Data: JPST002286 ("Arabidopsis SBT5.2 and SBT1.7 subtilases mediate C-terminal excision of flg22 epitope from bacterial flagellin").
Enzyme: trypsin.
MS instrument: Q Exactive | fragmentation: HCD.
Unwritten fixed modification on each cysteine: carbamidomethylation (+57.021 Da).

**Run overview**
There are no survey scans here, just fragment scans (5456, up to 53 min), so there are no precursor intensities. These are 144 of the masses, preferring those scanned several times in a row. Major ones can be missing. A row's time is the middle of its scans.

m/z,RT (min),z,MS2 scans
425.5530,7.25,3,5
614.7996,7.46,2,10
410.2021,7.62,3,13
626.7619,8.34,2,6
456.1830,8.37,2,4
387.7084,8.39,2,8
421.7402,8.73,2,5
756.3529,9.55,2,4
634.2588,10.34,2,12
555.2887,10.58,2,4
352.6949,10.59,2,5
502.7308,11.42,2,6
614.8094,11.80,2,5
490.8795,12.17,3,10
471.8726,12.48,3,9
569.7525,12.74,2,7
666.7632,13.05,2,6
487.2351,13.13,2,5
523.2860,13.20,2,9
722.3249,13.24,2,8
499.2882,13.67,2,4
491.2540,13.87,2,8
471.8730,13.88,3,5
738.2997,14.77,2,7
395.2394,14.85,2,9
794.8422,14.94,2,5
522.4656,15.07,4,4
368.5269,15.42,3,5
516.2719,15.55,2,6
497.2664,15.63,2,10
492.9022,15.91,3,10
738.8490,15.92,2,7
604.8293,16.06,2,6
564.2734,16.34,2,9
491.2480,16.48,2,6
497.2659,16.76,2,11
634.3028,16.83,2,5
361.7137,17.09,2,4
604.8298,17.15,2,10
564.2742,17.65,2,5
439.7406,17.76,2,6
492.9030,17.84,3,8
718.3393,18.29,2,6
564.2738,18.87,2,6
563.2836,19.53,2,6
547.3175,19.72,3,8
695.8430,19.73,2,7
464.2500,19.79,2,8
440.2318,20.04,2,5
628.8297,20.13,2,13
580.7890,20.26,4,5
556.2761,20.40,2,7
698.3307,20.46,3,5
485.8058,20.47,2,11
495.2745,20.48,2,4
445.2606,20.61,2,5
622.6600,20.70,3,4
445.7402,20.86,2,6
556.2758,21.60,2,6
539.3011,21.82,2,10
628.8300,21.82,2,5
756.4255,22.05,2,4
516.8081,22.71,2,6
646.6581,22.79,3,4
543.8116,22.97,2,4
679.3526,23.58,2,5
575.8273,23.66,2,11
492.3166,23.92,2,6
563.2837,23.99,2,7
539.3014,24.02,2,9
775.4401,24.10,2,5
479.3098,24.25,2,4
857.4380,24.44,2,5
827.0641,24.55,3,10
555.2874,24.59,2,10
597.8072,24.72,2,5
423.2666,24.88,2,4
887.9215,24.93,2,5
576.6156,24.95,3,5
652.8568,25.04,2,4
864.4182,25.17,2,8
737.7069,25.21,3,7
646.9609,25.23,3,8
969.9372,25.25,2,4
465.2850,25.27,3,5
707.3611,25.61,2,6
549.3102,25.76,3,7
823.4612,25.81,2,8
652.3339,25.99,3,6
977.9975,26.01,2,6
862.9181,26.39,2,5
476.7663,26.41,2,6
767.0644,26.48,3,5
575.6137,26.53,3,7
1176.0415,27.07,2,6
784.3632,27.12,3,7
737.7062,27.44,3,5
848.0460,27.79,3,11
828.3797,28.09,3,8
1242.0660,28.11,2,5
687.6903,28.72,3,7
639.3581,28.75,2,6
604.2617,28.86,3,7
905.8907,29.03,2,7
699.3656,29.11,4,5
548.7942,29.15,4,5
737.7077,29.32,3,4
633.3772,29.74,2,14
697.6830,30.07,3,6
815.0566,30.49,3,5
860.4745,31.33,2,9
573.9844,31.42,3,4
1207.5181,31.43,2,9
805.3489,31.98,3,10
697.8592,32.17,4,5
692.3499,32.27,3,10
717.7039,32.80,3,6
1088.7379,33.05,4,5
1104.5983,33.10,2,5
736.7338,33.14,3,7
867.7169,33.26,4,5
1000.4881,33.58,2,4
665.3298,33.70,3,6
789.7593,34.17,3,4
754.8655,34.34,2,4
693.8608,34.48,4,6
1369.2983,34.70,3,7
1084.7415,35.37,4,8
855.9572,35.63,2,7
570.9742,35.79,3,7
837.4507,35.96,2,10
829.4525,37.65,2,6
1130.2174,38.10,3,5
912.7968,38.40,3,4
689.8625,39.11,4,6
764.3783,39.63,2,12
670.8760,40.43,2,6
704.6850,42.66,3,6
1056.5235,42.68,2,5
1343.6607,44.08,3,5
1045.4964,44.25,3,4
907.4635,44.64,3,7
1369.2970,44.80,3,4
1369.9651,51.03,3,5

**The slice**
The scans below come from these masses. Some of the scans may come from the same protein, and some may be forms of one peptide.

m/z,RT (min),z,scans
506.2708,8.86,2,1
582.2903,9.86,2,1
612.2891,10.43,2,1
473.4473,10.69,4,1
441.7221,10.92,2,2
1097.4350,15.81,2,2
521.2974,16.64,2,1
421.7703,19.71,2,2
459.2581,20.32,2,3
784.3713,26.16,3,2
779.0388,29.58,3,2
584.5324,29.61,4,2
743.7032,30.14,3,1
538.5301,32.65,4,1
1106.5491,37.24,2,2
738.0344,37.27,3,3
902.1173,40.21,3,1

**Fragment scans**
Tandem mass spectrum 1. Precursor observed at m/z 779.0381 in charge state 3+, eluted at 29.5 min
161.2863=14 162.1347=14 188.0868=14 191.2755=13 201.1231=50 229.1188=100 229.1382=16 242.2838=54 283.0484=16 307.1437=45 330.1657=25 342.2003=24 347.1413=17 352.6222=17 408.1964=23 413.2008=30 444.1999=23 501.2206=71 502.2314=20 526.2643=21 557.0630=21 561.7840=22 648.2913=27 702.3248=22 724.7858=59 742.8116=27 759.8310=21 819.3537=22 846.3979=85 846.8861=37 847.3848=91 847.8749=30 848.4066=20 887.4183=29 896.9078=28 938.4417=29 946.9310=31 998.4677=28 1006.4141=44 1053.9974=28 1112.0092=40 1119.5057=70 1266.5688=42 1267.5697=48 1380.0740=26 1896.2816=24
Best match: IDLTTVGTMHFLCPTFGHCK, very strong, 99%
Source protein: Uclacyanin-3 (UCC3, Q96316, Arabidopsis thaliana)
Peak identities:
161.2863=14 [n/a] 162.1347=14 [n/a] 188.0868=14 [n/a] 191.2755=13 [n/a] 201.1231=50 [a2] 229.1188=100 [b2] 229.1382=16 [n/a] 242.2838=54 [n/a] 283.0484=16 [n/a] 307.1437=45 [y2] 330.1657=25 [internal DLT] 342.2003=24 [b3] 347.1413=17 [n/a] 352.6222=17 [n/a] 408.1964=23 [n/a] 413.2008=30 [n/a] 444.1999=23 [y3] 501.2206=71 [y4] 502.2314=20 [n/a] 526.2643=21 [b10-H2O^2+] 557.0630=21 [n/a] 561.7840=22 [n/a] 648.2913=27 [y5] 702.3248=22 [y11^2+] 724.7858=59 [n/a] 742.8116=27 [n/a] 759.8310=21 [n/a] 819.3537=22 [n/a] 846.3979=85 [y7] 846.8861=37 [y14^2+] 847.3848=91 [n/a] 847.8749=30 [n/a] 848.4066=20 [n/a] 887.4183=29 [y15-H2O^2+] 896.9078=28 [n/a] 938.4417=29 [n/a] 946.9310=31 [y16^2+] 998.4677=28 [n/a] 1006.4141=44 [y8] 1053.9974=28 [y18^2+] 1112.0092=40 [n/a] 1119.5057=70 [y9] 1266.5688=42 [y10] 1267.5697=48 [y10 M+1] 1380.0740=26 [n/a] 1896.2816=24 [n/a]

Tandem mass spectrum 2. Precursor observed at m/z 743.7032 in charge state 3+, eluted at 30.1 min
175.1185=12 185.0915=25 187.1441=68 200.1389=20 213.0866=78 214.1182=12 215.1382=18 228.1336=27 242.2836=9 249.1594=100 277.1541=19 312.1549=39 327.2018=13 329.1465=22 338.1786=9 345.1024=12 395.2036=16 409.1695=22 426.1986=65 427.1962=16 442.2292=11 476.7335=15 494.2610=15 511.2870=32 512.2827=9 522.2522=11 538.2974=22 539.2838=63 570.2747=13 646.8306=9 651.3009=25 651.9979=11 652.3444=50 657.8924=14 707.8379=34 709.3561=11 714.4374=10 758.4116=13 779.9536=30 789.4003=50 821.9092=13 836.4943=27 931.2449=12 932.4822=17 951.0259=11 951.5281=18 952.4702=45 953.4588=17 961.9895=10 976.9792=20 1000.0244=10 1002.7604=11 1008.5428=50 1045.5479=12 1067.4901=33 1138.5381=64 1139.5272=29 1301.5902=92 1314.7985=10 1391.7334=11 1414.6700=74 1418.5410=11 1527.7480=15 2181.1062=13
Best match: LYPDVNIIYADYHNSLYR, very strong, 99%
Source protein: GDSL esterase/lipase At1g28660 (At1g28660, Q9FPE4, Arabidopsis thaliana)
Peak identities:
175.1185=12 [y1] 185.0915=25 [internal PD-CO] 187.1441=68 [n/a] 200.1389=20 [internal NI-CO] 213.0866=78 [internal PD] 214.1182=12 [internal VN] 215.1382=18 [n/a] 228.1336=27 [internal NI] 242.2836=9 [n/a] 249.1594=100 [a2] 277.1541=19 [b2] 312.1549=39 [internal PDV] 327.2018=13 [internal VNI] 329.1465=22 [internal DVN] 338.1786=9 [y2] 345.1024=12 [n/a] 395.2036=16 [y6^2+] 409.1695=22 [n/a] 426.1986=65 [internal PDVN] 427.1962=16 [n/a] 442.2292=11 [internal DVNI] 476.7335=15 [y7^2+] 494.2610=15 [n/a] 511.2870=32 [n/a] 512.2827=9 [n/a] 522.2522=11 [n/a] 538.2974=22 [y4] 539.2838=63 [internal PDVNI] 570.2747=13 [n/a] 646.8306=9 [n/a] 651.3009=25 [y10^2+] 651.9979=11 [n/a] 652.3444=50 [y5] 657.8924=14 [n/a] 707.8379=34 [y11^2+] 709.3561=11 [n/a] 714.4374=10 [n/a] 758.4116=13 [n/a] 779.9536=30 [n/a] 789.4003=50 [y6] 821.9092=13 [n/a] 836.4943=27 [n/a] 931.2449=12 [n/a] 932.4822=17 [n/a] 951.0259=11 [n/a] 951.5281=18 [n/a] 952.4702=45 [y7] 953.4588=17 [n/a] 961.9895=10 [n/a] 976.9792=20 [y16^2+] 1000.0244=10 [n/a] 1002.7604=11 [n/a] 1008.5428=50 [n/a] 1045.5479=12 [n/a] 1067.4901=33 [y8] 1138.5381=64 [y9] 1139.5272=29 [n/a] 1301.5902=92 [y10] 1314.7985=10 [n/a] 1391.7334=11 [n/a] 1414.6700=74 [y11] 1418.5410=11 [n/a] 1527.7480=15 [y12] 2181.1062=13 [n/a]

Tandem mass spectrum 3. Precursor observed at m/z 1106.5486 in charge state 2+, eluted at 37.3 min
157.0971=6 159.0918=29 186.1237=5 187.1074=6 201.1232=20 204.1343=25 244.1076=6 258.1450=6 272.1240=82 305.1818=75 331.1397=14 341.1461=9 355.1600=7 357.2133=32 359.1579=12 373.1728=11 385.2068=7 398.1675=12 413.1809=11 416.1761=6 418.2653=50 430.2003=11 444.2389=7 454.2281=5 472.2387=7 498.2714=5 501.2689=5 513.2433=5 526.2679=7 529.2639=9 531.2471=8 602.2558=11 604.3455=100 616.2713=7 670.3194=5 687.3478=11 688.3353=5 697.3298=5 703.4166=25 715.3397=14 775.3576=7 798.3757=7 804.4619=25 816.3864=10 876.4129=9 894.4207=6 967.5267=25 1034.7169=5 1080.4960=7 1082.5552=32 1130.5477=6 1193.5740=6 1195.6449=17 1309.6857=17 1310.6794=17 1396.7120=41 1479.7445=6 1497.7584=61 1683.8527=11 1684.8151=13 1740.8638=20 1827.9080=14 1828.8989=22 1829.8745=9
Best match: VGDISGWTSNLDYTVWLTGK, very strong, 99%
Source protein: Uclacyanin-3 (UCC3, Q96316, Arabidopsis thaliana)
Peak identities:
157.0971=6 [b2] 159.0918=29 [immonium W] 186.1237=5 [y2-H2O] 187.1074=6 [y2-NH3] 201.1232=20 [internal IS] 204.1343=25 [y2] 244.1076=6 [internal GW] 258.1450=6 [internal ISG] 272.1240=82 [b3] 305.1818=75 [y3] 331.1397=14 [internal SGW] 341.1461=9 [n/a] 355.1600=7 [n/a] 357.2133=32 [a4] 359.1579=12 [n/a] 373.1728=11 [internal GDIS] 385.2068=7 [b4] 398.1675=12 [n/a] 413.1809=11 [n/a] 416.1761=6 [n/a] 418.2653=50 [y4] 430.2003=11 [n/a] 444.2389=7 [n/a] 454.2281=5 [b5-H2O] 472.2387=7 [b5] 498.2714=5 [n/a] 501.2689=5 [a6] 513.2433=5 [n/a] 526.2679=7 [n/a] 529.2639=9 [b6] 531.2471=8 [n/a] 602.2558=11 [n/a] 604.3455=100 [y5] 616.2713=7 [n/a] 670.3194=5 [n/a] 687.3478=11 [a7] 688.3353=5 [n/a] 697.3298=5 [b7-H2O] 703.4166=25 [y6] 715.3397=14 [b7] 775.3576=7 [n/a] 798.3757=7 [b8-H2O] 804.4619=25 [y7] 816.3864=10 [b8] 876.4129=9 [n/a] 894.4207=6 [n/a] 967.5267=25 [y8] 1034.7169=5 [n/a] 1080.4960=7 [n/a] 1082.5552=32 [y9] 1130.5477=6 [b11] 1193.5740=6 [n/a] 1195.6449=17 [y10] 1309.6857=17 [y11] 1310.6794=17 [y11 M+1] 1396.7120=41 [y12] 1479.7445=6 [y13-H2O] 1497.7584=61 [y13] 1683.8527=11 [y14] 1684.8151=13 [n/a] 1740.8638=20 [y15] 1827.9080=14 [y16] 1828.8989=22 [y16 M+1] 1829.8745=9 [n/a]

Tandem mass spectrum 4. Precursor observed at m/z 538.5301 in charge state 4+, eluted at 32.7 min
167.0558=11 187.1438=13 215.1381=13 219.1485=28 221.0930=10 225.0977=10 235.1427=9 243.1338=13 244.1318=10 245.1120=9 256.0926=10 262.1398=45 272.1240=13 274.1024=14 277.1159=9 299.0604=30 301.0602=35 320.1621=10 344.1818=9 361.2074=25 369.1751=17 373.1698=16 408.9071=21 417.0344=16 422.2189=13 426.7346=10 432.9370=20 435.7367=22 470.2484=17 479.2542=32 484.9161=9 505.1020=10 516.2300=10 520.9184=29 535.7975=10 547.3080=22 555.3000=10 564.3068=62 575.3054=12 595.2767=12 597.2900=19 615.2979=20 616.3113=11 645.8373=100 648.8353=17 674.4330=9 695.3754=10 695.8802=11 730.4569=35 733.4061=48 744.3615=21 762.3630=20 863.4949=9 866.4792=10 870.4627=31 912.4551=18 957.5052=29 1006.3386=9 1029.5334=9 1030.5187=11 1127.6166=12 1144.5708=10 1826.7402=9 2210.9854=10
Best match: VGDTLEFVYGLSHSVSVVDK, very strong, 99%
Source protein: Uclacyanin-3 (UCC3, Q96316, Arabidopsis thaliana)
Peak identities:
167.0558=11 [n/a] 187.1438=13 [internal TL-CO] 215.1381=13 [internal TL] 219.1485=28 [n/a] 221.0930=10 [internal YG] 225.0977=10 [internal SH] 235.1427=9 [n/a] 243.1338=13 [internal LE] 244.1318=10 [a3] 245.1120=9 [y2-NH3] 256.0926=10 [internal GDT-H2O] 262.1398=45 [y2] 272.1240=13 [b3] 274.1024=14 [internal GDT] 277.1159=9 [internal EF] 299.0604=30 [n/a] 301.0602=35 [n/a] 320.1621=10 [internal VYG] 344.1818=9 [y3-NH3] 361.2074=25 [y3] 369.1751=17 [n/a] 373.1698=16 [b4] 408.9071=21 [n/a] 417.0344=16 [n/a] 422.2189=13 [n/a] 426.7346=10 [y8-H2O^2+] 432.9370=20 [n/a] 435.7367=22 [y8^2+] 470.2484=17 [y9-H2O^2+] 479.2542=32 [y9^2+] 484.9161=9 [n/a] 505.1020=10 [n/a] 516.2300=10 [n/a] 520.9184=29 [n/a] 535.7975=10 [y10^2+] 547.3080=22 [y5] 555.3000=10 [y11-H2O^2+] 564.3068=62 [y11^2+] 575.3054=12 [n/a] 595.2767=12 [n/a] 597.2900=19 [b6-H2O] 615.2979=20 [b6] 616.3113=11 [n/a] 645.8373=100 [y12^2+] 648.8353=17 [n/a] 674.4330=9 [n/a] 695.3754=10 [y13^2+] 695.8802=11 [y13^2+ M+1] 730.4569=35 [n/a] 733.4061=48 [y7] 744.3615=21 [b7-H2O] 762.3630=20 [b7] 863.4949=9 [n/a] 866.4792=10 [n/a] 870.4627=31 [y8] 912.4551=18 [n/a] 957.5052=29 [y9] 1006.3386=9 [n/a] 1029.5334=9 [n/a] 1030.5187=11 [n/a] 1127.6166=12 [y11] 1144.5708=10 [n/a] 1826.7402=9 [n/a] 2210.9854=10 [n/a]

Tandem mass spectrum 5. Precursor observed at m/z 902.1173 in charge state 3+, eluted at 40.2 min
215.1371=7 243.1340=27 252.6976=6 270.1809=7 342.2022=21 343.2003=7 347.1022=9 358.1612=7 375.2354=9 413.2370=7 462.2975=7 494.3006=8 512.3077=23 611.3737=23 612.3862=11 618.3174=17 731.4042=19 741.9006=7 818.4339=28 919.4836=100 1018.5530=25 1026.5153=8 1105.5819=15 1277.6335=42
Best match: LEVVAVADCVEEIGDSVTSLQDSIR, very strong, 99%
Source protein: Pectinesterase inhibitor 10 (PMEI10, Q9SI74, Arabidopsis thaliana)
Peak identities:
215.1371=7 [a2] 243.1340=27 [b2] 252.6976=6 [n/a] 270.1809=7 [internal VVA] 342.2022=21 [b3] 343.2003=7 [n/a] 347.1022=9 [internal ADC] 358.1612=7 [internal VEE] 375.2354=9 [y3] 413.2370=7 [n/a] 462.2975=7 [n/a] 494.3006=8 [b5-H2O] 512.3077=23 [b5] 611.3737=23 [b6] 612.3862=11 [n/a] 618.3174=17 [y5] 731.4042=19 [y6] 741.9006=7 [n/a] 818.4339=28 [y7] 919.4836=100 [y8] 1018.5530=25 [y9] 1026.5153=8 [n/a] 1105.5819=15 [y10] 1277.6335=42 [y12]

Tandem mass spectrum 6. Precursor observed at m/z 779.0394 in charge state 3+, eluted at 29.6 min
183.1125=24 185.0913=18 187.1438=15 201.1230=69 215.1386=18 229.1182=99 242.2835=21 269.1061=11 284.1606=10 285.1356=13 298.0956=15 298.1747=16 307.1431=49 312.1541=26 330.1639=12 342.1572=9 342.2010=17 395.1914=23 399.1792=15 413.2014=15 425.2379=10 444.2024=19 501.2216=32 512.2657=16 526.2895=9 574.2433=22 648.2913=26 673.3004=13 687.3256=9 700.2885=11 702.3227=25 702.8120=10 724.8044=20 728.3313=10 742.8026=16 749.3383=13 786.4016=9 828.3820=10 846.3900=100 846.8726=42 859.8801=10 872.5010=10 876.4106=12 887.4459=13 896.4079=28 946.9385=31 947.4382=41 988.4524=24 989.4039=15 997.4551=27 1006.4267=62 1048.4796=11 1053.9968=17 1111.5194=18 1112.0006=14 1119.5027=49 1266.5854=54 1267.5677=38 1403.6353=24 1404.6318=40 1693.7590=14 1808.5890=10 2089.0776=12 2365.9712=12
Same precursor as scan 1 and at about the same time. Recurring here: that scan's y7, y8, y9, y10, y11^2+, y14^2+, y16^2+ and y18^2+.
Best match: IDLTTVGTMHFLCPTFGHCK, very strong, 99%
Source protein: Uclacyanin-3 (UCC3, Q96316, Arabidopsis thaliana)
Peak identities:
183.1125=24 [n/a] 185.0913=18 [n/a] 187.1438=15 [internal LT-CO] 201.1230=69 [a2] 215.1386=18 [internal LT] 229.1182=99 [b2] 242.2835=21 [n/a] 269.1061=11 [internal MH] 284.1606=10 [n/a] 285.1356=13 [internal HF] 298.0956=15 [internal HC] 298.1747=16 [n/a] 307.1431=49 [y2] 312.1541=26 [internal DLT-H2O] 330.1639=12 [internal DLT] 342.1572=9 [internal FGH] 342.2010=17 [b3] 395.1914=23 [n/a] 399.1792=15 [n/a] 413.2014=15 [n/a] 425.2379=10 [b4-H2O] 444.2024=19 [y3] 501.2216=32 [y4] 512.2657=16 [n/a] 526.2895=9 [b5-H2O] 574.2433=22 [n/a] 648.2913=26 [y5] 673.3004=13 [n/a] 687.3256=9 [n/a] 700.2885=11 [internal PTFGHC] 702.3227=25 [y11^2+] 702.8120=10 [n/a] 724.8044=20 [n/a] 728.3313=10 [n/a] 742.8026=16 [n/a] 749.3383=13 [y6] 786.4016=9 [n/a] 828.3820=10 [y7-H2O] 846.3900=100 [y7] 846.8726=42 [y14^2+] 859.8801=10 [n/a] 872.5010=10 [n/a] 876.4106=12 [n/a] 887.4459=13 [n/a] 896.4079=28 [y15^2+] 946.9385=31 [y16^2+] 947.4382=41 [y16^2+ M+1] 988.4524=24 [y17-H2O^2+] 989.4039=15 [y8-NH3] 997.4551=27 [y17^2+] 1006.4267=62 [y8] 1048.4796=11 [n/a] 1053.9968=17 [y18^2+] 1111.5194=18 [y19^2+] 1112.0006=14 [n/a] 1119.5027=49 [y9] 1266.5854=54 [y10] 1267.5677=38 [n/a] 1403.6353=24 [y11] 1404.6318=40 [y11 M+1] 1693.7590=14 [n/a] 1808.5890=10 [n/a] 2089.0776=12 [n/a] 2365.9712=12 [n/a]

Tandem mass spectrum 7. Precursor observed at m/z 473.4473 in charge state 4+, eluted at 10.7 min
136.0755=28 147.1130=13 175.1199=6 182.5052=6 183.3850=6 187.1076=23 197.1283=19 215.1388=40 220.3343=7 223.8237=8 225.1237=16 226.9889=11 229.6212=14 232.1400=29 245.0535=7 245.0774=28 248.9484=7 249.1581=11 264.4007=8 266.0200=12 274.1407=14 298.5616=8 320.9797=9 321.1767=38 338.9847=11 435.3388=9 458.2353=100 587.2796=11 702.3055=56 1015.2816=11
Best match: unassigned

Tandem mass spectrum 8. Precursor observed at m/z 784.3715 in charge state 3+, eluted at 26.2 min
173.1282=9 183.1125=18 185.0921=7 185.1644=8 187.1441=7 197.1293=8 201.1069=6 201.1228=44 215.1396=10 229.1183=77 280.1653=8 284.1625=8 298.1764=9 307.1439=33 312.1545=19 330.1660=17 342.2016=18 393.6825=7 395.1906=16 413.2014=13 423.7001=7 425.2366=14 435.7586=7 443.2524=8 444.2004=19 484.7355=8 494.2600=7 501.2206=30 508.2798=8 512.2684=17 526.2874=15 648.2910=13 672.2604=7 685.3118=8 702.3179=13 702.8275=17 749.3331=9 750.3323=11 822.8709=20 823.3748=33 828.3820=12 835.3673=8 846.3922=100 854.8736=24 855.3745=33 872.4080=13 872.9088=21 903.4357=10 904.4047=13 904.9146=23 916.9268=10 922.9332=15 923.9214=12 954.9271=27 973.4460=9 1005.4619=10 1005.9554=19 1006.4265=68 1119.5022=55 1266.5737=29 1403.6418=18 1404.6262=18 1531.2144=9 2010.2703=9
Relative to scan 6, the neutral mass is about 16.00 Da heavier. The peaks in common include that scan's y5, y6, y7, y8, y9, y10, y11 and y11^2+. Moved by the same mass, divided by the ion's charge: scan 6's y14^2+ to 854.87, y15^2+ to 904.40, y16^2+ to 954.93, y17^2+ to 1005.46.
Best match: IDLTTVGTM[Oxidation]HFLCPTFGHCK, very strong, 99%
Source protein: Uclacyanin-3 (UCC3, Q96316, Arabidopsis thaliana)
Peak identities:
173.1282=9 [n/a] 183.1125=18 [n/a] 185.0921=7 [n/a] 185.1644=8 [n/a] 187.1441=7 [internal LT-CO] 197.1293=8 [internal LT-H2O] 201.1069=6 [n/a] 201.1228=44 [a2] 215.1396=10 [internal LT] 229.1183=77 [b2] 280.1653=8 [n/a] 284.1625=8 [n/a] 298.1764=9 [n/a] 307.1439=33 [y2] 312.1545=19 [internal DLT-H2O] 330.1660=17 [internal DLT] 342.2016=18 [b3] 393.6825=7 [n/a] 395.1906=16 [n/a] 413.2014=13 [n/a] 423.7001=7 [y7^2+] 425.2366=14 [b4-H2O] 435.7586=7 [n/a] 443.2524=8 [b4] 444.2004=19 [y3] 484.7355=8 [n/a] 494.2600=7 [n/a] 501.2206=30 [y4] 508.2798=8 [n/a] 512.2684=17 [n/a] 526.2874=15 [b5-H2O] 648.2910=13 [y5] 672.2604=7 [n/a] 685.3118=8 [n/a] 702.3179=13 [y11^2+] 702.8275=17 [n/a] 749.3331=9 [y6] 750.3323=11 [n/a] 822.8709=20 [y14-CH4SO^2+] 823.3748=33 [y14-CH4SO^2+ M+1] 828.3820=12 [y7-H2O] 835.3673=8 [n/a] 846.3922=100 [y7] 854.8736=24 [y14^2+] 855.3745=33 [y14^2+ M+1] 872.4080=13 [y15-CH4SO^2+] 872.9088=21 [y15-CH4SO^2+ M+1] 903.4357=10 [n/a] 904.4047=13 [y15^2+] 904.9146=23 [y15^2+ M+1] 916.9268=10 [b16-H2O^2+] 922.9332=15 [y16-CH4SO^2+] 923.9214=12 [n/a] 954.9271=27 [y16^2+] 973.4460=9 [n/a] 1005.4619=10 [y17^2+] 1005.9554=19 [y17^2+ M+1] 1006.4265=68 [y8] 1119.5022=55 [y9] 1266.5737=29 [y10] 1403.6418=18 [y11] 1404.6262=18 [n/a] 1531.2144=9 [n/a] 2010.2703=9 [n/a]

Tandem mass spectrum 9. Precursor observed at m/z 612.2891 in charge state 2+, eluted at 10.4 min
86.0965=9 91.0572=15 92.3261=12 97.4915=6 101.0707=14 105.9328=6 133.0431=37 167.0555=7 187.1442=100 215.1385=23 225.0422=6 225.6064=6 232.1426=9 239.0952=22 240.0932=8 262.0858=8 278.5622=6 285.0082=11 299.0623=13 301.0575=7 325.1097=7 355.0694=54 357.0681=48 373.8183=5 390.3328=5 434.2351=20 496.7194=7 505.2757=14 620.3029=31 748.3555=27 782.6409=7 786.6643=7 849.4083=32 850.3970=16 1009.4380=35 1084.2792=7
Best match: TLCTQDATTGR, very strong, 99%
Source protein: Thaumatin-like protein 1 (At4g36010, A0A178V2D1, Arabidopsis thaliana)
Peak identities:
86.0965=9 [immonium L/I] 91.0572=15 [n/a] 92.3261=12 [n/a] 97.4915=6 [n/a] 101.0707=14 [immonium Q] 105.9328=6 [n/a] 133.0431=37 [immonium C(cam)] 167.0555=7 [n/a] 187.1442=100 [a2] 215.1385=23 [b2] 225.0422=6 [n/a] 225.6064=6 [n/a] 232.1426=9 [y2] 239.0952=22 [n/a] 240.0932=8 [n/a] 262.0858=8 [internal CT] 278.5622=6 [n/a] 285.0082=11 [n/a] 299.0623=13 [n/a] 301.0575=7 [n/a] 325.1097=7 [n/a] 355.0694=54 [n/a] 357.0681=48 [n/a] 373.8183=5 [n/a] 390.3328=5 [n/a] 434.2351=20 [y4] 496.7194=7 [n/a] 505.2757=14 [y5] 620.3029=31 [y6] 748.3555=27 [y7] 782.6409=7 [n/a] 786.6643=7 [n/a] 849.4083=32 [y8] 850.3970=16 [n/a] 1009.4380=35 [y9] 1084.2792=7 [n/a]

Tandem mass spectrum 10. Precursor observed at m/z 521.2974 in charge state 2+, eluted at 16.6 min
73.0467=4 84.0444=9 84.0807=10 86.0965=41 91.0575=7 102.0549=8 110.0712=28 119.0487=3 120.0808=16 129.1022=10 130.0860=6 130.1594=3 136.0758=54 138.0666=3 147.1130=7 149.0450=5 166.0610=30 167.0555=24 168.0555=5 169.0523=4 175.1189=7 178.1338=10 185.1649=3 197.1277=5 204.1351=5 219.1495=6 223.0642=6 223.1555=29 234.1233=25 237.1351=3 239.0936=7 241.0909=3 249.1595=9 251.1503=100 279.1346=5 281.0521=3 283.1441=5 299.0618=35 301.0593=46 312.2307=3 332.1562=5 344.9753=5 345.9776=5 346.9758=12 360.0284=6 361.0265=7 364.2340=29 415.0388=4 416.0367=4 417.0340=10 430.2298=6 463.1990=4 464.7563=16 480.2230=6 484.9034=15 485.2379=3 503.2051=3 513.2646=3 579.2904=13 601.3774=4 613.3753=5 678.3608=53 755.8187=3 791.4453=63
Best match: LHIVVMSSR, very strong, 99%
Source protein: Early nodulin-like protein 13 (ENODL13, Q8LC95, Arabidopsis thaliana)
Peak identities:
73.0467=4 [n/a] 84.0444=9 [n/a] 84.0807=10 [n/a] 86.0965=41 [immonium L/I] 91.0575=7 [n/a] 102.0549=8 [n/a] 110.0712=28 [immonium H] 119.0487=3 [n/a] 120.0808=16 [n/a] 129.1022=10 [n/a] 130.0860=6 [n/a] 130.1594=3 [n/a] 136.0758=54 [n/a] 138.0666=3 [n/a] 147.1130=7 [n/a] 149.0450=5 [n/a] 166.0610=30 [n/a] 167.0555=24 [n/a] 168.0555=5 [n/a] 169.0523=4 [n/a] 175.1189=7 [y1] 178.1338=10 [n/a] 185.1649=3 [n/a] 197.1277=5 [n/a] 204.1351=5 [n/a] 219.1495=6 [n/a] 223.0642=6 [n/a] 223.1555=29 [a2] 234.1233=25 [n/a] 237.1351=3 [n/a] 239.0936=7 [n/a] 241.0909=3 [n/a] 249.1595=9 [n/a] 251.1503=100 [b2] 279.1346=5 [n/a] 281.0521=3 [n/a] 283.1441=5 [n/a] 299.0618=35 [n/a] 301.0593=46 [n/a] 312.2307=3 [internal IVV] 332.1562=5 [y3-NH3] 344.9753=5 [n/a] 345.9776=5 [n/a] 346.9758=12 [n/a] 360.0284=6 [n/a] 361.0265=7 [n/a] 364.2340=29 [b3] 415.0388=4 [n/a] 416.0367=4 [n/a] 417.0340=10 [n/a] 430.2298=6 [n/a] 463.1990=4 [y4-NH3] 464.7563=16 [y8^2+] 480.2230=6 [y4] 484.9034=15 [n/a] 485.2379=3 [n/a] 503.2051=3 [n/a] 513.2646=3 [n/a] 579.2904=13 [y5] 601.3774=4 [n/a] 613.3753=5 [n/a] 678.3608=53 [y6] 755.8187=3 [n/a] 791.4453=63 [y7]

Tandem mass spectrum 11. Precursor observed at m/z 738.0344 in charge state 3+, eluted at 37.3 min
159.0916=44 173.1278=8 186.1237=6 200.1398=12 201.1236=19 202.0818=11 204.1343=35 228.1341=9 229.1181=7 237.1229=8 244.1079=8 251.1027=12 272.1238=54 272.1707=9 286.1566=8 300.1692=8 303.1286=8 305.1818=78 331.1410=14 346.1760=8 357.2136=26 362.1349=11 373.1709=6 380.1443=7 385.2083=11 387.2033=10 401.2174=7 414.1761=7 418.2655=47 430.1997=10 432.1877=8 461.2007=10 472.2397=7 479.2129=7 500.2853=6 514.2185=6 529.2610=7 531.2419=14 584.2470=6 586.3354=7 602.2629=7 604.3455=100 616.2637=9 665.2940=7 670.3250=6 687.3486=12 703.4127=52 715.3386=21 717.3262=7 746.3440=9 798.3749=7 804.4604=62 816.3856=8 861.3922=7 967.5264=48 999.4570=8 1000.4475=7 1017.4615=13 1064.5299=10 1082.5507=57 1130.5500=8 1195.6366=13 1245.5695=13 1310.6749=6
The same neutral mass as scan 3, at another charge and at about the same time. Recurring here: that scan's y3, y4, y5, y6, y7, y8, y9 and y10.
Best match: VGDISGWTSNLDYTVWLTGK, very strong, 99%
Source protein: Uclacyanin-3 (UCC3, Q96316, Arabidopsis thaliana)
Peak identities:
159.0916=44 [immonium W] 173.1278=8 [n/a] 186.1237=6 [y2-H2O] 200.1398=12 [internal NL-CO] 201.1236=19 [y4-NH3^2+] 202.0818=11 [internal SN] 204.1343=35 [y2] 228.1341=9 [internal NL] 229.1181=7 [internal DI] 237.1229=8 [n/a] 244.1079=8 [internal GW] 251.1027=12 [n/a] 272.1238=54 [b3] 272.1707=9 [n/a] 286.1566=8 [internal VW] 300.1692=8 [internal WL] 303.1286=8 [internal TSN] 305.1818=78 [y3] 331.1410=14 [internal SGW] 346.1760=8 [n/a] 357.2136=26 [a4] 362.1349=11 [internal DYT-H2O] 373.1709=6 [internal GDIS] 380.1443=7 [internal DYT] 385.2083=11 [b4] 387.2033=10 [internal TVW] 401.2174=7 [internal WLT] 414.1761=7 [n/a] 418.2655=47 [y4] 430.1997=10 [n/a] 432.1877=8 [internal SGWT] 461.2007=10 [n/a] 472.2397=7 [b5] 479.2129=7 [internal DYTV] 500.2853=6 [internal TVWL] 514.2185=6 [n/a] 529.2610=7 [b6] 531.2419=14 [n/a] 584.2470=6 [n/a] 586.3354=7 [y5-H2O] 602.2629=7 [n/a] 604.3455=100 [y5] 616.2637=9 [n/a] 665.2940=7 [n/a] 670.3250=6 [n/a] 687.3486=12 [a7] 703.4127=52 [y6] 715.3386=21 [b7] 717.3262=7 [n/a] 746.3440=9 [n/a] 798.3749=7 [b8-H2O] 804.4604=62 [y7] 816.3856=8 [b8] 861.3922=7 [n/a] 967.5264=48 [y8] 999.4570=8 [b10-H2O] 1000.4475=7 [n/a] 1017.4615=13 [b10] 1064.5299=10 [n/a] 1082.5507=57 [y9] 1130.5500=8 [b11] 1195.6366=13 [y10] 1245.5695=13 [b12] 1310.6749=6 [n/a]

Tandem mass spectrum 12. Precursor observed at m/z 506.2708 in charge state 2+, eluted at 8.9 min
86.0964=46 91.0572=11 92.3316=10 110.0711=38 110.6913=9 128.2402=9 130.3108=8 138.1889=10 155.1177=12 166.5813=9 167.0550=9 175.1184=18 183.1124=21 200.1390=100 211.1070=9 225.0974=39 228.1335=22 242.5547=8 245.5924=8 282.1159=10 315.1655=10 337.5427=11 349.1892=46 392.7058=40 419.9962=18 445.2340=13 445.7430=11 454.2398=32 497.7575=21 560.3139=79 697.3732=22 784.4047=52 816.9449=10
Best match: NISHGGGLTR, strong, 90%
Source protein: Pectinesterase inhibitor 10 (PMEI10, Q9SI74, Arabidopsis thaliana)
Peak identities:
86.0964=46 [immonium L/I] 91.0572=11 [n/a] 92.3316=10 [n/a] 110.0711=38 [immonium H] 110.6913=9 [n/a] 128.2402=9 [n/a] 130.3108=8 [n/a] 138.1889=10 [n/a] 155.1177=12 [n/a] 166.5813=9 [n/a] 167.0550=9 [n/a] 175.1184=18 [y1] 183.1124=21 [n/a] 200.1390=100 [a2] 211.1070=9 [b2-NH3] 225.0974=39 [internal SH] 228.1335=22 [b2] 242.5547=8 [n/a] 245.5924=8 [n/a] 282.1159=10 [n/a] 315.1655=10 [b3] 337.5427=11 [n/a] 349.1892=46 [y7^2+] 392.7058=40 [y8^2+] 419.9962=18 [n/a] 445.2340=13 [n/a] 445.7430=11 [n/a] 454.2398=32 [n/a] 497.7575=21 [prec-NH3^2+] 560.3139=79 [y6] 697.3732=22 [y7] 784.4047=52 [y8] 816.9449=10 [n/a]

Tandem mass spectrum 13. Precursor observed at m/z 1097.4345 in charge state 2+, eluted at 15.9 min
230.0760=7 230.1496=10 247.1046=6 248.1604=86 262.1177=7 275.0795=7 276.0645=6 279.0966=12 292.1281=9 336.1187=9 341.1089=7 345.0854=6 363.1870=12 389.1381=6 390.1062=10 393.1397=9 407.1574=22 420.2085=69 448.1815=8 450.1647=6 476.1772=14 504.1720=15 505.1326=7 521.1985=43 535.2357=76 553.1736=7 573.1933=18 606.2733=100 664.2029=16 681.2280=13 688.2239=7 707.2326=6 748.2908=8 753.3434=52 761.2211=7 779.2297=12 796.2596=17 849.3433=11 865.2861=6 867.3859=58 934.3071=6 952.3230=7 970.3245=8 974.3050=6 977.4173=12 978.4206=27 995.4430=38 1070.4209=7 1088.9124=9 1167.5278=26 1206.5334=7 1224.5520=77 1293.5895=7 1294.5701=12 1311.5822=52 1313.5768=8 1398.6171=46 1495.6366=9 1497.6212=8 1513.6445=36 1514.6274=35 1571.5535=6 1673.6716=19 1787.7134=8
Best match: AGYDNCDSSGATQNFADGDTK, very strong, 99%
Source protein: Uclacyanin-3 (UCC3, Q96316, Arabidopsis thaliana)
Peak identities:
230.0760=7 [internal DN] 230.1496=10 [y2-H2O] 247.1046=6 [n/a] 248.1604=86 [y2] 262.1177=7 [internal NF] 275.0795=7 [internal NC] 276.0645=6 [internal CD] 279.0966=12 [internal YD] 292.1281=9 [b3] 336.1187=9 [internal GYD] 341.1089=7 [n/a] 345.0854=6 [n/a] 363.1870=12 [y3] 389.1381=6 [n/a] 390.1062=10 [internal DNC] 393.1397=9 [internal YDN] 407.1574=22 [b4] 420.2085=69 [y4] 448.1815=8 [internal NFAD] 450.1647=6 [internal GYDN] 476.1772=14 [n/a] 504.1720=15 [b5-NH3] 505.1326=7 [internal DNCD] 521.1985=43 [b5] 535.2357=76 [y5] 553.1736=7 [internal YDNC] 573.1933=18 [n/a] 606.2733=100 [y6] 664.2029=16 [b6-NH3] 681.2280=13 [b6] 688.2239=7 [n/a] 707.2326=6 [n/a] 748.2908=8 [n/a] 753.3434=52 [y7] 761.2211=7 [n/a] 779.2297=12 [b7-NH3] 796.2596=17 [b7] 849.3433=11 [n/a] 865.2861=6 [b8-H2O] 867.3859=58 [y8] 934.3071=6 [n/a] 952.3230=7 [n/a] 970.3245=8 [b9] 974.3050=6 [n/a] 977.4173=12 [n/a] 978.4206=27 [y9-NH3] 995.4430=38 [y9] 1070.4209=7 [n/a] 1088.9124=9 [prec-NH3^2+] 1167.5278=26 [y11] 1206.5334=7 [y12-H2O] 1224.5520=77 [y12] 1293.5895=7 [n/a] 1294.5701=12 [n/a] 1311.5822=52 [y13] 1313.5768=8 [n/a] 1398.6171=46 [y14] 1495.6366=9 [y15-H2O] 1497.6212=8 [n/a] 1513.6445=36 [y15] 1514.6274=35 [n/a] 1571.5535=6 [n/a] 1673.6716=19 [y16] 1787.7134=8 [y17]

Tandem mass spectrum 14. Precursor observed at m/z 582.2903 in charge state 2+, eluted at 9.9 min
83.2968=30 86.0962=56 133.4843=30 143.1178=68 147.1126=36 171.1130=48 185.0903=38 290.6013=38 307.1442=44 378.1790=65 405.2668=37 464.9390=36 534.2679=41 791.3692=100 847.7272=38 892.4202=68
Best match: VATTGAEGVACK, very strong, 99%
Source protein: Thaumatin-like protein 1 (At4g36010, A0A178V2D1, Arabidopsis thaliana)
Peak identities:
83.2968=30 [n/a] 86.0962=56 [n/a] 133.4843=30 [n/a] 143.1178=68 [a2] 147.1126=36 [y1] 171.1130=48 [b2] 185.0903=38 [n/a] 290.6013=38 [n/a] 307.1442=44 [y2] 378.1790=65 [y3] 405.2668=37 [n/a] 464.9390=36 [n/a] 534.2679=41 [y5] 791.3692=100 [y8] 847.7272=38 [n/a] 892.4202=68 [y9]

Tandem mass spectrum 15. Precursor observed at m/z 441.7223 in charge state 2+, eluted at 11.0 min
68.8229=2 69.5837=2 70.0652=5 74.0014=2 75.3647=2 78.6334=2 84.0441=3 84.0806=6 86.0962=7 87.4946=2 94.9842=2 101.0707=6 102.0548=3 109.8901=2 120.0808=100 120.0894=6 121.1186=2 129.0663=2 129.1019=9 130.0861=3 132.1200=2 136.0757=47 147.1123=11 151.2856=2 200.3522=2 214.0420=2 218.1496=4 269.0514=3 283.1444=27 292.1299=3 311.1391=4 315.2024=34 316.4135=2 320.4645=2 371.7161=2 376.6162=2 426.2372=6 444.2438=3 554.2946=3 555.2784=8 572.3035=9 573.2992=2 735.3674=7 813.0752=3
Best match: FYQEPAK, very strong, 99%
Source protein: GDSL esterase/lipase At1g28660 (At1g28660, Q9FPE4, Arabidopsis thaliana) (or a close relative)
Peak identities:
68.8229=2 [n/a] 69.5837=2 [n/a] 70.0652=5 [immonium P] 74.0014=2 [n/a] 75.3647=2 [n/a] 78.6334=2 [n/a] 84.0441=3 [immonium E-H2O] 84.0806=6 [immonium K-NH3] 86.0962=7 [n/a] 87.4946=2 [n/a] 94.9842=2 [n/a] 101.0707=6 [immonium Q] 102.0548=3 [immonium E] 109.8901=2 [n/a] 120.0808=100 [immonium F] 120.0894=6 [n/a] 121.1186=2 [n/a] 129.0663=2 [n/a] 129.1019=9 [y1-H2O] 130.0861=3 [y1-NH3] 132.1200=2 [n/a] 136.0757=47 [immonium Y] 147.1123=11 [y1] 151.2856=2 [n/a] 200.3522=2 [n/a] 214.0420=2 [n/a] 218.1496=4 [y2] 269.0514=3 [n/a] 283.1444=27 [a2] 292.1299=3 [internal YQ] 311.1391=4 [b2] 315.2024=34 [y3] 316.4135=2 [n/a] 320.4645=2 [n/a] 371.7161=2 [n/a] 376.6162=2 [n/a] 426.2372=6 [y4-H2O] 444.2438=3 [y4] 554.2946=3 [y5-H2O] 555.2784=8 [y5-NH3] 572.3035=9 [y5] 573.2992=2 [n/a] 735.3674=7 [y6] 813.0752=3 [n/a]

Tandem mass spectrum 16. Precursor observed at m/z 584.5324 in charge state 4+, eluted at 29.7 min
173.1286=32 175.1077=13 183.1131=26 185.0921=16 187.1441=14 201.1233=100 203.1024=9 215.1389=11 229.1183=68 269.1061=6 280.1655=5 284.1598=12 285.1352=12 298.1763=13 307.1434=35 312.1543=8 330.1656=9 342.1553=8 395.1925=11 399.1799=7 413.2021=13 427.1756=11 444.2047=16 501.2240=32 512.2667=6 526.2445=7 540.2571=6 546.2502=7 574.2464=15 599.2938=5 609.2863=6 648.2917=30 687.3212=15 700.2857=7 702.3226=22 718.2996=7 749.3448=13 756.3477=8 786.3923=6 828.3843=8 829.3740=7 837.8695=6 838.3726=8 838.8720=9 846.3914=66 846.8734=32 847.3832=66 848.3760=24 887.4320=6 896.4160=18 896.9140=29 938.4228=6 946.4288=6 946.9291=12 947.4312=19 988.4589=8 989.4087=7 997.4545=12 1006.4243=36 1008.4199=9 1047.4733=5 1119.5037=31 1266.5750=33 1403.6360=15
Same neutral mass as scan 6, at another charge and at about the same time. Recurring here: scan 6's y9, y10, y11, y11^2+, y14^2+, y15^2+, y16^2+ and y17^2+.
Best match: IDLTTVGTMHFLCPTFGHCK, very strong, 99%
Source protein: Uclacyanin-3 (UCC3, Q96316, Arabidopsis thaliana)
Peak identities:
173.1286=32 [n/a] 175.1077=13 [internal TT-CO] 183.1131=26 [n/a] 185.0921=16 [internal TT-H2O] 187.1441=14 [internal LT-CO] 201.1233=100 [a2] 203.1024=9 [internal TT] 215.1389=11 [internal LT] 229.1183=68 [b2] 269.1061=6 [internal MH] 280.1655=5 [n/a] 284.1598=12 [n/a] 285.1352=12 [internal HF] 298.1763=13 [n/a] 307.1434=35 [y2] 312.1543=8 [internal DLT-H2O] 330.1656=9 [internal DLT] 342.1553=8 [internal FGH] 395.1925=11 [n/a] 399.1799=7 [n/a] 413.2021=13 [n/a] 427.1756=11 [y3-NH3] 444.2047=16 [y3] 501.2240=32 [y4] 512.2667=6 [n/a] 526.2445=7 [n/a] 540.2571=6 [internal PTFGH] 546.2502=7 [n/a] 574.2464=15 [n/a] 599.2938=5 [n/a] 609.2863=6 [n/a] 648.2917=30 [y5] 687.3212=15 [n/a] 700.2857=7 [internal PTFGHC] 702.3226=22 [y11^2+] 718.2996=7 [n/a] 749.3448=13 [y6] 756.3477=8 [n/a] 786.3923=6 [n/a] 828.3843=8 [y7-H2O] 829.3740=7 [y7-NH3] 837.8695=6 [y14-H2O^2+] 838.3726=8 [y14-NH3^2+] 838.8720=9 [y14-NH3^2+ M+1] 846.3914=66 [y7] 846.8734=32 [y14^2+] 847.3832=66 [n/a] 848.3760=24 [n/a] 887.4320=6 [n/a] 896.4160=18 [y15^2+] 896.9140=29 [y15^2+ M+1] 938.4228=6 [y16-NH3^2+] 946.4288=6 [n/a] 946.9291=12 [y16^2+] 947.4312=19 [y16^2+ M+1] 988.4589=8 [y17-H2O^2+] 989.4087=7 [y8-NH3] 997.4545=12 [y17^2+] 1006.4243=36 [y8] 1008.4199=9 [n/a] 1047.4733=5 [n/a] 1119.5037=31 [y9] 1266.5750=33 [y10] 1403.6360=15 [y11]

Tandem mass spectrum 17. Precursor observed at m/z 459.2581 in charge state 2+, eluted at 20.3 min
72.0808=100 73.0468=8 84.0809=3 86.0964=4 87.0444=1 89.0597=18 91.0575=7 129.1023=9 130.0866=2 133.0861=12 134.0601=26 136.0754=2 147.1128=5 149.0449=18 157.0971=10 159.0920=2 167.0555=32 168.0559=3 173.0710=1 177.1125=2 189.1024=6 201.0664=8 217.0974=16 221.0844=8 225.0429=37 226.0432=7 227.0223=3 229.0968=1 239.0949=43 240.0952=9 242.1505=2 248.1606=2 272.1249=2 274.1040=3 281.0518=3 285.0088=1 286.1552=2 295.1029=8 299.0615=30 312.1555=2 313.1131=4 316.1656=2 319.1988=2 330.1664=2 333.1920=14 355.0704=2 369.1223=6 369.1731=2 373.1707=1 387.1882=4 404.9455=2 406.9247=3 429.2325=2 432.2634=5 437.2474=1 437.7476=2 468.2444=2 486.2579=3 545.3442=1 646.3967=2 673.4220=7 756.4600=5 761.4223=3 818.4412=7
Best match: VGDTLVWK, very strong, 99%
Source protein: Early nodulin-like protein 13 (ENODL13, Q8LC95, Arabidopsis thaliana)
Peak identities:
72.0808=100 [immonium V] 73.0468=8 [n/a] 84.0809=3 [immonium K-NH3] 86.0964=4 [immonium L/I] 87.0444=1 [n/a] 89.0597=18 [n/a] 91.0575=7 [n/a] 129.1023=9 [a2] 130.0866=2 [y1-NH3] 133.0861=12 [n/a] 134.0601=26 [n/a] 136.0754=2 [n/a] 147.1128=5 [y1] 149.0449=18 [n/a] 157.0971=10 [b2] 159.0920=2 [immonium W] 167.0555=32 [n/a] 168.0559=3 [n/a] 173.0710=1 [n/a] 177.1125=2 [n/a] 189.1024=6 [n/a] 201.0664=8 [n/a] 217.0974=16 [n/a] 221.0844=8 [n/a] 225.0429=37 [n/a] 226.0432=7 [n/a] 227.0223=3 [n/a] 229.0968=1 [n/a] 239.0949=43 [n/a] 240.0952=9 [n/a] 242.1505=2 [n/a] 248.1606=2 [n/a] 272.1249=2 [b3] 274.1040=3 [internal GDT] 281.0518=3 [n/a] 285.0088=1 [n/a] 286.1552=2 [n/a] 295.1029=8 [n/a] 299.0615=30 [n/a] 312.1555=2 [internal DTL-H2O] 313.1131=4 [n/a] 316.1656=2 [y2-NH3] 319.1988=2 [n/a] 330.1664=2 [internal DTL] 333.1920=14 [y2] 355.0704=2 [n/a] 369.1223=6 [n/a] 369.1731=2 [n/a] 373.1707=1 [b4] 387.1882=4 [internal GDTL] 404.9455=2 [n/a] 406.9247=3 [n/a] 429.2325=2 [internal DTLV] 432.2634=5 [y3] 437.2474=1 [n/a] 437.7476=2 [n/a] 468.2444=2 [b5-H2O] 486.2579=3 [b5] 545.3442=1 [y4] 646.3967=2 [y5] 673.4220=7 [n/a] 756.4600=5 [n/a] 761.4223=3 [y6] 818.4412=7 [y7]

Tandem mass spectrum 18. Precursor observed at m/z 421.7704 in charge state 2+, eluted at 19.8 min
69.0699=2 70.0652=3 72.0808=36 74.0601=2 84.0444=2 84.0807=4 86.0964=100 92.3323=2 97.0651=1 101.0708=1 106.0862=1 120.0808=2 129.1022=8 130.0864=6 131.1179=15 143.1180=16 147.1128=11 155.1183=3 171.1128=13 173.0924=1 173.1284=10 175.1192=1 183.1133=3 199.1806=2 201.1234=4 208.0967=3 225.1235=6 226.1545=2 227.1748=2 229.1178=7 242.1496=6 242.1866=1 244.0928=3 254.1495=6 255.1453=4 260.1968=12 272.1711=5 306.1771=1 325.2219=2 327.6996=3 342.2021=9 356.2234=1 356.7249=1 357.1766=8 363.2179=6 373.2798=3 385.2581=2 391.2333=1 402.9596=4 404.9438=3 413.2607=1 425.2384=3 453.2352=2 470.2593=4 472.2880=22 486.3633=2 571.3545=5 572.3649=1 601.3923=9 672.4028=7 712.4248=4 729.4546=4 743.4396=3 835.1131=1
Best match: LQDLIIK, very strong, 98%
Source protein: GDSL esterase/lipase At1g28660 (At1g28660, Q9FPE4, Arabidopsis thaliana) (or a close relative)
Peak identities:
69.0699=2 [n/a] 70.0652=3 [n/a] 72.0808=36 [n/a] 74.0601=2 [n/a] 84.0444=2 [immonium Q-NH3] 84.0807=4 [immonium K-NH3] 86.0964=100 [immonium L/I] 92.3323=2 [n/a] 97.0651=1 [n/a] 101.0708=1 [immonium Q] 106.0862=1 [n/a] 120.0808=2 [n/a] 129.1022=8 [y1-H2O] 130.0864=6 [y1-NH3] 131.1179=15 [n/a] 143.1180=16 [n/a] 147.1128=11 [y1] 155.1183=3 [n/a] 171.1128=13 [n/a] 173.0924=1 [n/a] 173.1284=10 [n/a] 175.1192=1 [n/a] 183.1133=3 [n/a] 199.1806=2 [internal LI-CO] 201.1234=4 [internal DL-CO] 208.0967=3 [n/a] 225.1235=6 [b2-NH3] 226.1545=2 [n/a] 227.1748=2 [internal LI] 229.1178=7 [internal DL] 242.1496=6 [b2] 242.1866=1 [y2-H2O] 244.0928=3 [internal QD] 254.1495=6 [n/a] 255.1453=4 [n/a] 260.1968=12 [y2] 272.1711=5 [n/a] 306.1771=1 [n/a] 325.2219=2 [n/a] 327.6996=3 [n/a] 342.2021=9 [internal DLI] 356.2234=1 [y6-H2O^2+] 356.7249=1 [n/a] 357.1766=8 [b3] 363.2179=6 [n/a] 373.2798=3 [y3] 385.2581=2 [n/a] 391.2333=1 [n/a] 402.9596=4 [n/a] 404.9438=3 [n/a] 413.2607=1 [prec-NH3^2+] 425.2384=3 [n/a] 453.2352=2 [b4-NH3] 470.2593=4 [b4] 472.2880=22 [n/a] 486.3633=2 [y4] 571.3545=5 [n/a] 572.3649=1 [n/a] 601.3923=9 [y5] 672.4028=7 [n/a] 712.4248=4 [y6-NH3] 729.4546=4 [y6] 743.4396=3 [n/a] 835.1131=1 [n/a]
Likely interfering peptide: VATVSLPR (2+), giving b2 171.11, y1 175.12, y2 272.17, y3 385.26, y4 472.29, y5 571.35, y6 672.40, y7 743.44

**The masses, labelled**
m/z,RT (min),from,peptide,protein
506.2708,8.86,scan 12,NISHGGGLTR,PMEI10
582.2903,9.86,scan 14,VATTGAEGVACK,Thaumatin-like protein 1 (A0A178V2D1)
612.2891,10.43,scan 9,TLCTQDATTGR,Thaumatin-like protein 1 (A0A178V2D1)
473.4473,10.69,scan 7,unknown,-
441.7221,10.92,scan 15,FYQEPAK,At1g28660 (or a close relative)
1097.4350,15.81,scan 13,AGYDNCDSSGATQNFADGDTK,UCC3
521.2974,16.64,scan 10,LHIVVMSSR,ENODL13
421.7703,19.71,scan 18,LQDLIIK,At1g28660 (or a close relative)
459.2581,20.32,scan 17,VGDTLVWK,ENODL13
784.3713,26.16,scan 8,IDLTTVGTM[Oxidation]HFLCPTFGHCK,UCC3
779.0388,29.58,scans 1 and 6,IDLTTVGTMHFLCPTFGHCK,UCC3
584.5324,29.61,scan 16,IDLTTVGTMHFLCPTFGHCK,UCC3
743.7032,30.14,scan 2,LYPDVNIIYADYHNSLYR,At1g28660
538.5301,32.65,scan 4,VGDTLEFVYGLSHSVSVVDK,UCC3
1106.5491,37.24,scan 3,VGDISGWTSNLDYTVWLTGK,UCC3
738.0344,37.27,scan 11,VGDISGWTSNLDYTVWLTGK,UCC3
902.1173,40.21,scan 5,LEVVAVADCVEEIGDSVTSLQDSIR,PMEI10

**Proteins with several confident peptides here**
- Scans 1, 3, 4, 6, 8, 11, 13 and 16: 4 peptides of Uclacyanin-3 (UCC3, Q96316, Arabidopsis thaliana). These scans cover residues 26-45 and 49-109 of its 222 residues.
- Scans 2, 15 and 18: 3 peptides of GDSL esterase/lipase At1g28660 (At1g28660, Q9FPE4, Arabidopsis thaliana). These scans cover residues 197-203 and 277-301 of its 383 residues. 2 of the peptides could also come from a close relative.
- Scans 5 and 12: 2 peptides of Pectinesterase inhibitor 10 (PMEI10, Q9SI74, Arabidopsis thaliana). These scans cover residues 200-234 of its 312 residues.
- Scans 9 and 14: 2 peptides of Thaumatin-like protein 1 (At4g36010, A0A178V2D1, Arabidopsis thaliana). These scans cover residues 77-87 and 175-186 of its 301 residues.
- Scans 10 and 17: 2 peptides of Early nodulin-like protein 13 (ENODL13, Q8LC95, Arabidopsis thaliana). These scans cover residues 56-63 and 122-130 of its 186 residues.